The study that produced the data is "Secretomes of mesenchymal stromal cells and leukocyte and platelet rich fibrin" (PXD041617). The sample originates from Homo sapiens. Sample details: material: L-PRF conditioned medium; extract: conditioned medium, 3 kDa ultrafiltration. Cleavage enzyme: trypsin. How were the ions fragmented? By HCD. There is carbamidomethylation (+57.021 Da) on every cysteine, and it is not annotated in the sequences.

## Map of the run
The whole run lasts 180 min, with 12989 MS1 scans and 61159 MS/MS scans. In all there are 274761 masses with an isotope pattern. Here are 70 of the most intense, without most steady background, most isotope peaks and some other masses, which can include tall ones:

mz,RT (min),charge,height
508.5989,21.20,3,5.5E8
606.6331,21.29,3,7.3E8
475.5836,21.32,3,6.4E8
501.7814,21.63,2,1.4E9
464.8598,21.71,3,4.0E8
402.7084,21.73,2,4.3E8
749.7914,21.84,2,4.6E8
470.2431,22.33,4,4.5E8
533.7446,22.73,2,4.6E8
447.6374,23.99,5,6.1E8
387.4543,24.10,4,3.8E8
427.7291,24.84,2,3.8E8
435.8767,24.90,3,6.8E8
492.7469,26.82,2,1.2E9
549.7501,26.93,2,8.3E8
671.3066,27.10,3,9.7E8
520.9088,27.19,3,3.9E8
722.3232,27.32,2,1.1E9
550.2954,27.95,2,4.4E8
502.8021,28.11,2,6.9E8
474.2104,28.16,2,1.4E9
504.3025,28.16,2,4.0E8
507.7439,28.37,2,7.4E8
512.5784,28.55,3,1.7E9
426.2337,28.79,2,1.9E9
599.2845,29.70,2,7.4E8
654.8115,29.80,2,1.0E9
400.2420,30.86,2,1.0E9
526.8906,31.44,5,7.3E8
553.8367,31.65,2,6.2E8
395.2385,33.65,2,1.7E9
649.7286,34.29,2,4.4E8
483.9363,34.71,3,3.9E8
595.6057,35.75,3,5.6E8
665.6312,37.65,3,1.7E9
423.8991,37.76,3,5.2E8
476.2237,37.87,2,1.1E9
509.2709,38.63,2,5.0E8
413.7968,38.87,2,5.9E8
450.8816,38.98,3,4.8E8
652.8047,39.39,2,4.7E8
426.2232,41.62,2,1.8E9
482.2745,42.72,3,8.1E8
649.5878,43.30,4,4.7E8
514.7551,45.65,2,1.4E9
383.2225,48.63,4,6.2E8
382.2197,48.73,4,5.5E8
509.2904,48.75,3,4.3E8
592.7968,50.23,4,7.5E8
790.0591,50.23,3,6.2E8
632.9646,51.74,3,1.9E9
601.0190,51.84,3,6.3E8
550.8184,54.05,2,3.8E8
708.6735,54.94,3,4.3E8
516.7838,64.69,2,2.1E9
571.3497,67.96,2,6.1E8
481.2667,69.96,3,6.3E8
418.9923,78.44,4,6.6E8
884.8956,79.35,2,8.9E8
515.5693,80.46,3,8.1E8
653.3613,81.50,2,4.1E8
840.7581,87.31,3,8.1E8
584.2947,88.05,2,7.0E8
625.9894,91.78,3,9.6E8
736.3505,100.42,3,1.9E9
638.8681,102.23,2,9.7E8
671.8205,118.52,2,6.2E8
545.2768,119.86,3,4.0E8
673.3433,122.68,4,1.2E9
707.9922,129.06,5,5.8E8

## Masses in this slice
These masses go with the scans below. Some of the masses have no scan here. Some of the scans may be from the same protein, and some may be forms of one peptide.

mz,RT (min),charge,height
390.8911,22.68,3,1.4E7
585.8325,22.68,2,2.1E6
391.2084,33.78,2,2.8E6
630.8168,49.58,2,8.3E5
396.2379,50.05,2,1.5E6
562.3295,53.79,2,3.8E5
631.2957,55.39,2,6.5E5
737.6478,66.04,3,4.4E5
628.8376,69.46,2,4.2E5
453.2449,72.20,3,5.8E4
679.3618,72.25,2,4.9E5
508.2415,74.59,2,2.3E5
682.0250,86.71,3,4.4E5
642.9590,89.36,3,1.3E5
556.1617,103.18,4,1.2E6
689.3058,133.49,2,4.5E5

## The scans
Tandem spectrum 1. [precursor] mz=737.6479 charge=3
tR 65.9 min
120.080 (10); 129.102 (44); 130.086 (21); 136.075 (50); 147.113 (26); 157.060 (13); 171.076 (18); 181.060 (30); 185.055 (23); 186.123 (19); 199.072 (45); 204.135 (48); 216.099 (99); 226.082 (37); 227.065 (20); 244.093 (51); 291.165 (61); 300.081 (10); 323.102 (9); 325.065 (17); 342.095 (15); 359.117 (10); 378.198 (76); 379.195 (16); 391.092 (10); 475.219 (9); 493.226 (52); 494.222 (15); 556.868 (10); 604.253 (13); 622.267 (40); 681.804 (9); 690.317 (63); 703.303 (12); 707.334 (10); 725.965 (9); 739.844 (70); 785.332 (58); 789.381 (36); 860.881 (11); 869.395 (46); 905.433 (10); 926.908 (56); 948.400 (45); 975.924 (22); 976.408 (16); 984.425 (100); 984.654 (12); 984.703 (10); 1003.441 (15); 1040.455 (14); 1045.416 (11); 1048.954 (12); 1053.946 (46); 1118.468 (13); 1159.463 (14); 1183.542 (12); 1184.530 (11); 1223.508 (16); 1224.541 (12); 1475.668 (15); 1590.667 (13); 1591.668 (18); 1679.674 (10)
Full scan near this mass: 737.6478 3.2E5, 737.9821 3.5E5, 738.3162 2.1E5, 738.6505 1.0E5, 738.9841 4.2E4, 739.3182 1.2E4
First choice: NEDDCVVRFQYYEDSSGK (secure, 99%)
Source protein: Integrin beta-3 (ITGB3, P05106)
Marked peaks:
ion	m/z
imm. F	120.080
y1-H2O	129.102
y1-NH3	130.086
imm. Y	136.075
y1	147.113
y2-H2O	186.123
y2	204.135
a2	216.099
b2-H2O	226.082
b2-NH3	227.065
b2	244.093
y3	291.165
b3-NH3	342.095
b3	359.117
y4	378.198
DDC internal	391.092
y5-H2O	475.219
y5	493.226
y6-H2O	604.253
y6	622.267
y11-NH3(2+)	681.804
y11(2+)	690.317
y12(2+)	739.844
y7	785.332
y13(2+)	789.381
y14-NH3(2+)	860.881
y14(2+)	869.395
y15(2+)	926.908
y8	948.400
y16-NH3(2+)	975.924
y16(2+)	984.425
y17(2+)	1048.954
b9-NH3	1118.468
y10	1223.508

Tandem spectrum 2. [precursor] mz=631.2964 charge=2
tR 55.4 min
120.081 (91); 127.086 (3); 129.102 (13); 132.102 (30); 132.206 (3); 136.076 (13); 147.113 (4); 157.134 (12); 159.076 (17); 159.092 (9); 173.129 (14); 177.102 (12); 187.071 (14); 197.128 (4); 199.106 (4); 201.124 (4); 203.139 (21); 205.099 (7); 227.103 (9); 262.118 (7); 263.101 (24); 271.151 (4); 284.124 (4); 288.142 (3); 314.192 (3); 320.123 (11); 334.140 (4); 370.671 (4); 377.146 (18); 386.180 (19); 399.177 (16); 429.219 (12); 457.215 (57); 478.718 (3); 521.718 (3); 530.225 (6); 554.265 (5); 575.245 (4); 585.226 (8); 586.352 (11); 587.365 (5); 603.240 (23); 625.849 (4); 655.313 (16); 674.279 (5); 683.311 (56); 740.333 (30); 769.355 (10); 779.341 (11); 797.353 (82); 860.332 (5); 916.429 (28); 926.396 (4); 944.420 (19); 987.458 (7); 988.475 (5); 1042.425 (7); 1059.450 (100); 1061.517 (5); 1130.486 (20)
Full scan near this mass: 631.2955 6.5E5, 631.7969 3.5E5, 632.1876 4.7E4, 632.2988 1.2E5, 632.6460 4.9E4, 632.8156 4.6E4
First choice: NRDAPEGGFDAI (secure, 99%)
Source protein: Integrin beta-3 (ITGB3, P05106)
Marked peaks:
ion	m/z
imm. F	120.081
y1	132.102
DA-CO internal	159.076
GF-CO internal	177.102
DA internal	187.071
PE-CO internal	199.106
y2	203.139
GF internal	205.099
PE internal	227.103
GGF internal	262.118
FD internal	263.101
b2	271.151
DAP internal	284.124
GFD internal	320.123
FDA internal	334.140
b7(2+)	370.671
GGFD internal	377.146
b3	386.180
b8(2+)	399.177
a4	429.219
b4	457.215
b10-NH3(2+)	521.718
b10(2+)	530.225
b5	554.265
PEGGFD internal	603.240
a6	655.313
b6	683.311
b7	740.333
a8	769.355
b8-H2O	779.341
b8	797.353
a9	916.429
b9	944.420
b10-NH3	1042.425
b10	1059.450
b11	1130.486

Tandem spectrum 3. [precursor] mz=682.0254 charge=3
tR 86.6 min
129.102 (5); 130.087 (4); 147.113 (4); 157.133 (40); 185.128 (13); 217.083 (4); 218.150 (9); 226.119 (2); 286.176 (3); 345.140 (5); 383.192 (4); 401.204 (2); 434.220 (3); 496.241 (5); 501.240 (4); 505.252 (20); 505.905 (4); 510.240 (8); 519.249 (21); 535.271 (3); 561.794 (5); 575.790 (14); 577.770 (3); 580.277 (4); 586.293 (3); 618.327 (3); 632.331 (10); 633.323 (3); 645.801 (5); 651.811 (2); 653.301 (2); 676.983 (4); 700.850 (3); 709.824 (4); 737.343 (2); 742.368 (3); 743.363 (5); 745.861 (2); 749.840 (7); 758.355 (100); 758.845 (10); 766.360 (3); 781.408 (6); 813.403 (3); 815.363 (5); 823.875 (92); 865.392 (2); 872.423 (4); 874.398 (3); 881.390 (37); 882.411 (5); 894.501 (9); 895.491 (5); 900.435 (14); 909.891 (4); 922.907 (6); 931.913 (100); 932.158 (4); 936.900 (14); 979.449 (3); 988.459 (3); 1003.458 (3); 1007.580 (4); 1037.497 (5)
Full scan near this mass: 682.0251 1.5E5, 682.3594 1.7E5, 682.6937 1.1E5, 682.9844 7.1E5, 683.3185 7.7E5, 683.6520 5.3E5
First choice: IGWRNDASHLLVFTTDAK (secure, 99%)
Source protein: Integrin beta-3 (ITGB3, P05106)
Marked peaks:
ion	m/z
y1-H2O	129.102
y1-NH3	130.087
y1	147.113
y2	218.150
y4	434.220
b9-H2O(2+)	510.240
b9(2+)	519.249
y5	535.271
b10(2+)	575.790
b11(2+)	632.331
y13-NH3(2+)	700.850
b6	742.368
y7	781.408
b7	813.403
b8-H2O	882.411
y8	894.501
b8	900.435
y9	1007.580
b9	1037.497

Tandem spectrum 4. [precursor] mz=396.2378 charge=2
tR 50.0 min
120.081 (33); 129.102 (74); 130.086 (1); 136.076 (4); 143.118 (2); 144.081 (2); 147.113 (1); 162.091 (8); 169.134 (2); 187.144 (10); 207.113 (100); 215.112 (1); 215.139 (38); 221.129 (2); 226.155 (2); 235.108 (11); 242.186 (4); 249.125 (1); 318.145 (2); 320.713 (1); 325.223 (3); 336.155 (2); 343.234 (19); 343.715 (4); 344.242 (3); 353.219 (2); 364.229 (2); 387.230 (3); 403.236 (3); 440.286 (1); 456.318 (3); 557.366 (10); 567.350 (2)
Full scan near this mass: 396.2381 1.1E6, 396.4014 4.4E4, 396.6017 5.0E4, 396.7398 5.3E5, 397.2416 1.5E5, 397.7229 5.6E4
First choice: SFTIKPV (probable, 95%)
Source protein: Integrin beta-3 (ITGB3, P05106)
Marked peaks:
ion	m/z
imm. F	120.081
a2	207.113
y2	215.139
FT-CO internal	221.129
KP internal	226.155
b2	235.108
IK internal	242.186
FT internal	249.125
b3-H2O	318.145
y3-H2O	325.223
b3	336.155
y3	343.234
y6-H2O(2+)	343.715
precursor-H2O(2+)	387.230
TIKP internal	440.286
y4	456.318
y5	557.366

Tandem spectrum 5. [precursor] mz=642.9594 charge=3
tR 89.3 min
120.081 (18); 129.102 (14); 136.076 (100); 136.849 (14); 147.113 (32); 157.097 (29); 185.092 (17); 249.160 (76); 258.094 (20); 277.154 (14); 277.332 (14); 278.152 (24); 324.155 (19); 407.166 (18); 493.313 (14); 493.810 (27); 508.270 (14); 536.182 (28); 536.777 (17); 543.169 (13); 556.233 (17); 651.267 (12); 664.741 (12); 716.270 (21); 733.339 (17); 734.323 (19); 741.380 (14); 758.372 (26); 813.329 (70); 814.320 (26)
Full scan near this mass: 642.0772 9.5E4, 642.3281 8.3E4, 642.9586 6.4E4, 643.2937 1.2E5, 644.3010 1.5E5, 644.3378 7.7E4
First choice: YISPPEALENPCYDMK (probable, 90%)
Source protein: Integrin beta-3 (ITGB3, P05106)
Marked peaks:
ion	m/z
y1-H2O	129.102
imm. Y	136.076
y1	147.113
SP-CO internal	157.097
SP internal	185.092
a2	249.160
b2	277.154
y2	278.152
PPE internal	324.155
y6(2+)	407.166
PCYD internal	536.182
y5	716.270
b7	758.372
y6	813.329

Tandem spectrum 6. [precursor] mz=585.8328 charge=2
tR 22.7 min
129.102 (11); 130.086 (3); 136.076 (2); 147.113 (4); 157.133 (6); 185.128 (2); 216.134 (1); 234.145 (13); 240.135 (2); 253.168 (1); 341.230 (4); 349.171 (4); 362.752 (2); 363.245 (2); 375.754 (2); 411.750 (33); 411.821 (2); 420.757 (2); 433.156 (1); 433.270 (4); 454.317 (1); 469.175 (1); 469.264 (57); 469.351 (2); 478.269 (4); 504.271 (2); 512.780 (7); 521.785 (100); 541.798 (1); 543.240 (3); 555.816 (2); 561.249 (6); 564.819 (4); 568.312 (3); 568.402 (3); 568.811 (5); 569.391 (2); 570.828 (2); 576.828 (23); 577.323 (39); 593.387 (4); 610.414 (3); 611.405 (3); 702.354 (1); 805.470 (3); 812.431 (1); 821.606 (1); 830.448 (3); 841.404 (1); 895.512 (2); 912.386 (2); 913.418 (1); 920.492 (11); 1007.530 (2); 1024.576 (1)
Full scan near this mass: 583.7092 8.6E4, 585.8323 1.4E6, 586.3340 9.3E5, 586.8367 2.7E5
First choice: ALRLRPDDSK (secure, 99%)
Source protein: Integrin beta-3 (ITGB3, P05106)
Marked peaks:
ion	m/z
y1-H2O	129.102
y1-NH3	130.086
y1	147.113
a2	157.133
b2	185.128
y2-H2O	216.134
y2	234.145
b3	341.230
y3	349.171
b7(2+)	411.750
b4	454.317
b8(2+)	469.264
b9-NH3(2+)	504.271
b9(2+)	512.780
y9-NH3(2+)	541.798
y5-H2O	543.240
y5	561.249
precursor-H2O(2+)	576.828
precursor-NH3(2+)	577.323
b5-NH3	593.387
b5	610.414
b7-NH3	805.470
y7-H2O	812.431
b8-NH3	920.492
b9-NH3	1007.530

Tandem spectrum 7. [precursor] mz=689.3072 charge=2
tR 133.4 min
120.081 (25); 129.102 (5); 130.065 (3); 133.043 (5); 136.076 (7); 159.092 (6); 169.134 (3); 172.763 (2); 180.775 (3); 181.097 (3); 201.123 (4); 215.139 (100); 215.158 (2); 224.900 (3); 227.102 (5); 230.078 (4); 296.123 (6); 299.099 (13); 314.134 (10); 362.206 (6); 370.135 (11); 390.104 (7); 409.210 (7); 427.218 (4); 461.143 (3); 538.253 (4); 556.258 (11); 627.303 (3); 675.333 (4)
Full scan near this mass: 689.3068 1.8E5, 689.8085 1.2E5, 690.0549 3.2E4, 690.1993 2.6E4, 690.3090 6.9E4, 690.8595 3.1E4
First choice: DNCAPESIEFPV (uncertain, 60%)
Source protein: Integrin beta-3 (ITGB3, P05106), if the peptide is right
Marked peaks:
ion	m/z
imm. F	120.081
imm. C(cam)	133.043
SI internal	201.123
y2	215.139
PE internal	227.102
b2	230.078
PES-H2O internal	296.123
PES internal	314.134
y3	362.206
b3	390.104
PESI internal	427.218
b4	461.143
PESIE internal	556.258

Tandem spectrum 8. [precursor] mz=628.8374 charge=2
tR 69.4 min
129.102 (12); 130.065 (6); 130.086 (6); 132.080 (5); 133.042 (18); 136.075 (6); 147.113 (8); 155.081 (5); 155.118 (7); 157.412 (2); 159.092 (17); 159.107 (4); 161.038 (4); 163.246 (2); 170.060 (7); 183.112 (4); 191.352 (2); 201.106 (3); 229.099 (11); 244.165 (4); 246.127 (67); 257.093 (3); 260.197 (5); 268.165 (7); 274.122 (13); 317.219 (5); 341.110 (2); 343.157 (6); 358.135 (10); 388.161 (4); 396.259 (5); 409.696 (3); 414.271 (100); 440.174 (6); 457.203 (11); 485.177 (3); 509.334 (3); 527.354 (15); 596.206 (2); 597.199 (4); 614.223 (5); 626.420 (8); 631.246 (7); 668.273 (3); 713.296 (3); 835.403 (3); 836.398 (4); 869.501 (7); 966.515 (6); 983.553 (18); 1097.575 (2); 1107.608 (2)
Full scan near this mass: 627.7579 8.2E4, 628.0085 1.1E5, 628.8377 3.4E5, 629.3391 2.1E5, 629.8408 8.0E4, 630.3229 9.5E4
First choice: CLNNEVIPGLK (secure, 99%)
Source protein: Integrin beta-3 (ITGB3, P05106)
Marked peaks:
ion	m/z
y1-H2O	129.102
y1-NH3	130.086
a1	133.042
y1	147.113
PG internal	155.081
a2	246.127
y2	260.197
IPG internal	268.165
b2	274.122
y3	317.219
NNE internal	358.135
b3	388.161
y4-H2O	396.259
y4	414.271
NNEV internal	457.203
b4-NH3	485.177
y5	527.354
b5-NH3	614.223
y6	626.420
b5	631.246
b6-NH3	713.296
y8	869.501
y9-NH3	966.515
y9	983.553

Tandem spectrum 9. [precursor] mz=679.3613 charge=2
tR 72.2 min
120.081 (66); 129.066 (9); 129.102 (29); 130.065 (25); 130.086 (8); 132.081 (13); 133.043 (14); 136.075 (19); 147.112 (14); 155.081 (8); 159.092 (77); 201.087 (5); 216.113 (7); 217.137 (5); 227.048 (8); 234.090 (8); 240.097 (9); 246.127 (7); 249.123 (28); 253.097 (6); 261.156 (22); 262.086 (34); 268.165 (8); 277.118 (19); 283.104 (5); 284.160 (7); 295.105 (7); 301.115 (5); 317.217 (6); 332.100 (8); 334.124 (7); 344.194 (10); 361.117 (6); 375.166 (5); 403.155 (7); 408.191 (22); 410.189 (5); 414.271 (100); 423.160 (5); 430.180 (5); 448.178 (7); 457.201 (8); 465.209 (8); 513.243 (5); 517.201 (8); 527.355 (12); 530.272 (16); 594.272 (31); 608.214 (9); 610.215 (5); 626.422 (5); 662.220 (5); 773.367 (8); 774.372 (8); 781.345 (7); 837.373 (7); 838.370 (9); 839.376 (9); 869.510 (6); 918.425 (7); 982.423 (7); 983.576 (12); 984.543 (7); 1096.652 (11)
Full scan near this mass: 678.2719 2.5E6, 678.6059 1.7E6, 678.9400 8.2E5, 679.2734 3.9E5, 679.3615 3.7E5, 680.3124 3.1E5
Against scan 8, the neutral mass is about 101.05 Da heavier. Shared peaks include scan 8's y1, y3, y4, y5, y6 and y8. Moved by the same mass: that scan's b2 to 375.166 (b3 here).
First choice: TCLNNEVIPGLK (secure, 99%)
Source protein: Integrin beta-3 (ITGB3, P05106)
Marked peaks:
ion	m/z
y1-H2O	129.102
y1-NH3	130.086
imm. C(cam)	133.043
y1	147.112
a2	234.090
b2	262.086
IPG internal	268.165
y3	317.217
b3	375.166
y4	414.271
NNEV internal	457.201
y5	527.355
y6	626.422
y8	869.510

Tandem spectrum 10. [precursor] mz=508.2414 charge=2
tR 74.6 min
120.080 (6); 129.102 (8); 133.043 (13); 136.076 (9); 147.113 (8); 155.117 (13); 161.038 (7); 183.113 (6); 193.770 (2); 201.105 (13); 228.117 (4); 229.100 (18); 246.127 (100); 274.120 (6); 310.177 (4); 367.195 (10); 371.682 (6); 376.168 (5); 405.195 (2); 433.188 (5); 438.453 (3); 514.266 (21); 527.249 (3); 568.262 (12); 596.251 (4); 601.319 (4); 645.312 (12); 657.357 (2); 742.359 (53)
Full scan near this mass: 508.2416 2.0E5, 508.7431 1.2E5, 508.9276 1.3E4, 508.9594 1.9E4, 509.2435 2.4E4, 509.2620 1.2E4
First choice: CLPMFGYK (secure, 99%)
Source protein: Integrin beta-3 (ITGB3, P05106)
Marked peaks:
ion	m/z
imm. F	120.080
y1-H2O	129.102
a1	133.043
imm. Y	136.076
y1	147.113
PM-CO internal	201.105
PM internal	229.100
a2	246.127
b2	274.120
y2	310.177
y3	367.195
y6(2+)	371.682
PMF internal	376.168
PMFG internal	433.188
y4	514.266
PMFGY internal	596.251
y5	645.312
y6	742.359

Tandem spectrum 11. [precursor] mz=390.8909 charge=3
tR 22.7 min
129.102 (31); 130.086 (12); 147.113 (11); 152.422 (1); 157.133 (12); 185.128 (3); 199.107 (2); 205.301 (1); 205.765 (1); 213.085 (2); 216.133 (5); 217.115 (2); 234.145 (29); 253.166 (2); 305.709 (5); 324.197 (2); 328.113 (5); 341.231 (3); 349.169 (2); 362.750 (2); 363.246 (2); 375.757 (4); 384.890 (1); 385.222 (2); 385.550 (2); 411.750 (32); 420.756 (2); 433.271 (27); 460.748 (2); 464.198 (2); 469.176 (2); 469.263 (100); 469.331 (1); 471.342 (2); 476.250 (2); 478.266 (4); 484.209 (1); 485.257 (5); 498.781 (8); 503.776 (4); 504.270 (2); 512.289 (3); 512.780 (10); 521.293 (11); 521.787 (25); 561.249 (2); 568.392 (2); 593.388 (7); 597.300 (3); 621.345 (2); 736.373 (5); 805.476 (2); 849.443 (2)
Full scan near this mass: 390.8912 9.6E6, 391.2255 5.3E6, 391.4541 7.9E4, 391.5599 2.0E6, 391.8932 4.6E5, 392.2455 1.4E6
Same neutral mass as scan 6, at another charge and at about the same time. The peaks in common include that scan's b3, b7(2+), b8(2+), b9(2+), y1, y2, y3 and y5.
First choice: ALRLRPDDSK (secure, 99%)
Source protein: Integrin beta-3 (ITGB3, P05106)
Marked peaks:
ion	m/z
y1-H2O	129.102
y1-NH3	130.086
y1	147.113
a2	157.133
b2	185.128
PD internal	213.085
y2-H2O	216.133
y2-NH3	217.115
y2	234.145
b5(2+)	305.709
PDD internal	328.113
b3	341.231
y3	349.169
precursor-H2O(3+)	384.890
b7(2+)	411.750
b8-NH3(2+)	460.748
y4	464.198
b8(2+)	469.263
y8-NH3(2+)	485.257
b9-H2O(2+)	503.776
b9-NH3(2+)	504.270
b9(2+)	512.780
y5	561.249
b5-NH3	593.388
b7-NH3	805.476

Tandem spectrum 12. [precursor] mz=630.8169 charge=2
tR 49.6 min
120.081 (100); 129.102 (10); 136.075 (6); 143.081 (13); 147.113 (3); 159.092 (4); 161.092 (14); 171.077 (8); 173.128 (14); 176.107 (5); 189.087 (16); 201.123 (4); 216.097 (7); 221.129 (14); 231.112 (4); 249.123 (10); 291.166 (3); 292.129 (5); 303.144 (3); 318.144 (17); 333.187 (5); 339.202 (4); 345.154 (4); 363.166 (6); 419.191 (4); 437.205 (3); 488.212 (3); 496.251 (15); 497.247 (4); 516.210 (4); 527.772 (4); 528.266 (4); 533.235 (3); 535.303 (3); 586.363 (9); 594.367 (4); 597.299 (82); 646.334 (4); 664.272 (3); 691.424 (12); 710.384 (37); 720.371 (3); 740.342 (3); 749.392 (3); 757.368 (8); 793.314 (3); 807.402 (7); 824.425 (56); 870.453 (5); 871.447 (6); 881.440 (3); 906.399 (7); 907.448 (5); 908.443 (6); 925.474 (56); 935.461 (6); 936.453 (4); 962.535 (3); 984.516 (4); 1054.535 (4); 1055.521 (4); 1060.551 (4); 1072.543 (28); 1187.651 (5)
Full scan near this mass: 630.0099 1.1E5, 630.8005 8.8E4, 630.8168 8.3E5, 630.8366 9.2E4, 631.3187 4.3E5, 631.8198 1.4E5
First choice: STFTNITYRGT (secure, 99%)
Source protein: Integrin beta-3 (ITGB3, P05106)
Marked peaks:
ion	m/z
imm. F	120.081
imm. Y	136.075
a2	161.092
b2-H2O	171.077
b2	189.087
TN internal	216.097
TF-CO internal	221.129
TF-H2O internal	231.112
TF internal	249.123
b3-H2O	318.144
y3	333.187
FTN-H2O internal	345.154
FTN internal	363.166
b4-H2O	419.191
b4	437.205
y4	496.251
y9-H2O(2+)	527.772
y9-NH3(2+)	528.266
b5-H2O	533.235
y5	597.299
y6	710.384
y7-NH3	807.402
y7	824.425
y8-NH3	908.443
y8	925.474
y9-H2O	1054.535
y9-NH3	1055.521
y9	1072.543

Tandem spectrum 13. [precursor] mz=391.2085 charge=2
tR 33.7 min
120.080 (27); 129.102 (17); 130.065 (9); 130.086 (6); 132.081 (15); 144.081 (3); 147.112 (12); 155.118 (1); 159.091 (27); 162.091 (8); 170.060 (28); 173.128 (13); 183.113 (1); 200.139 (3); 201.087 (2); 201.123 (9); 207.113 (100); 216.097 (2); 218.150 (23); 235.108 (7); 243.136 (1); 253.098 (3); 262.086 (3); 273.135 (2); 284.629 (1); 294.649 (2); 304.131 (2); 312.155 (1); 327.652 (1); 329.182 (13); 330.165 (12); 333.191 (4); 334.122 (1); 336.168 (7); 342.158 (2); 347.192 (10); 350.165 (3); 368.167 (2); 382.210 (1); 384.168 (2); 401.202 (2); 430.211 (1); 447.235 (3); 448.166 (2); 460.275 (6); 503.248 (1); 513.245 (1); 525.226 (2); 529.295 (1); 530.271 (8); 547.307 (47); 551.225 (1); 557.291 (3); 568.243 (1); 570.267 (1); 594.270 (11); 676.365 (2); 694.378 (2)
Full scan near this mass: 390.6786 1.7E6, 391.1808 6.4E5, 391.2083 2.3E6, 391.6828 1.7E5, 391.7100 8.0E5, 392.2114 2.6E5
First choice: SFSIEAK (secure, 99%)
Source protein: Integrin beta-3 (ITGB3, P05106)
Marked peaks:
ion	m/z
imm. F	120.080
y1-H2O	129.102
y1-NH3	130.086
y1	147.112
y2-H2O	200.139
EA internal	201.087
y2-NH3	201.123
a2	207.113
y2	218.150
b2	235.108
IE internal	243.136
b3-H2O	304.131
y3-H2O	329.182
y3-NH3	330.165
y3	347.192
SIEA internal	401.202
y4	460.275
y5-H2O	529.295
y5	547.307
y6-H2O	676.365
y6	694.378

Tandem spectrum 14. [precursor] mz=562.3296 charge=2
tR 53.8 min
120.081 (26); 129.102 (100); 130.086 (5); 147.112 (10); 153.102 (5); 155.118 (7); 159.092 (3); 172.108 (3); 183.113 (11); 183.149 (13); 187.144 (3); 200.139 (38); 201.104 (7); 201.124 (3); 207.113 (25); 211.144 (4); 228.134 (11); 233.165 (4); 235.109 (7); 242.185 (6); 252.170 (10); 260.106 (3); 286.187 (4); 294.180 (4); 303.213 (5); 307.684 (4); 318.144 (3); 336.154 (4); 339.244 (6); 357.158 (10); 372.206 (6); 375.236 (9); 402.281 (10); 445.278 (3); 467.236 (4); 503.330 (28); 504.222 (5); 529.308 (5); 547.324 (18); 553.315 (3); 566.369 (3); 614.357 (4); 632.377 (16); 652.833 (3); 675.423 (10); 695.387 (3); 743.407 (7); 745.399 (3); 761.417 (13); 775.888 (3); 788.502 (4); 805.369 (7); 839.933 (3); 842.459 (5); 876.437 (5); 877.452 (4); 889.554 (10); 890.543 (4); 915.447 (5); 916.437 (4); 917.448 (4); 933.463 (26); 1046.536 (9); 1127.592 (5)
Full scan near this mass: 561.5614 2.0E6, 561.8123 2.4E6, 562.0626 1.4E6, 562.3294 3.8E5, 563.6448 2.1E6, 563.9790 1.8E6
Compared with scan 4, the neutral mass is about 332.18 Da heavier. The peaks in common include scan 4's b2 and b3. Moved by the same mass: that scan's y2 to 547.324 (y5 here), y3 to 675.423 (y6 here), y4 to 788.502 (y7 here), y5 to 889.554 (y8 here).
First choice: SFTIKPVGFK (secure, 99%)
Source protein: Integrin beta-3 (ITGB3, P05106)
Marked peaks:
ion	m/z
imm. F	120.081
y1-H2O	129.102
y1-NH3	130.086
y1	147.112
a2	207.113
b2	235.109
y2	294.180
b3-H2O	318.144
b3	336.154
y8(2+)	445.278
y5	547.324
precursor-H2O(2+)	553.315
y6	675.423
y7	788.502
y8	889.554

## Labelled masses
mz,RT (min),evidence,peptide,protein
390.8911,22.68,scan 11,ALRLRPDDSK,ITGB3
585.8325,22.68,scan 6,ALRLRPDDSK,ITGB3
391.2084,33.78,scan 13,SFSIEAK,ITGB3
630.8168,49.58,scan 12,STFTNITYRGT,ITGB3
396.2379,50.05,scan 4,SFTIKPV,ITGB3
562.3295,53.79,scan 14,SFTIKPVGFK,ITGB3
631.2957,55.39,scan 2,NRDAPEGGFDAI,ITGB3
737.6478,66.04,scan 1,NEDDCVVRFQYYEDSSGK,ITGB3
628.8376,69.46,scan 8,CLNNEVIPGLK,ITGB3
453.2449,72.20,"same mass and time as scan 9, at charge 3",TCLNNEVIPGLK,ITGB3
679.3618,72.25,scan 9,TCLNNEVIPGLK,ITGB3
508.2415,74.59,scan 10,CLPMFGYK,ITGB3
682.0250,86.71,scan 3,IGWRNDASHLLVFTTDAK,ITGB3
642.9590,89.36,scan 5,YISPPEALENPCYDMK,ITGB3
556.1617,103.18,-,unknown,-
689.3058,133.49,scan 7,DNCAPESIEFPV (uncertain),"ITGB3, if the peptide is right"

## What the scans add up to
- Scans 1, 2, 3, 4, 5, 6, 8, 9, 10, 11, 12, 13 and 14: 12 peptides of Integrin beta-3 (ITGB3, P05106). These scans cover residues 115-124, 192-207, 210-217, 241-252, 262-279, 399-410, 422-428, 439-448, 685-702 and 778-788 of its 788 residues. Scan 7 may belong here too.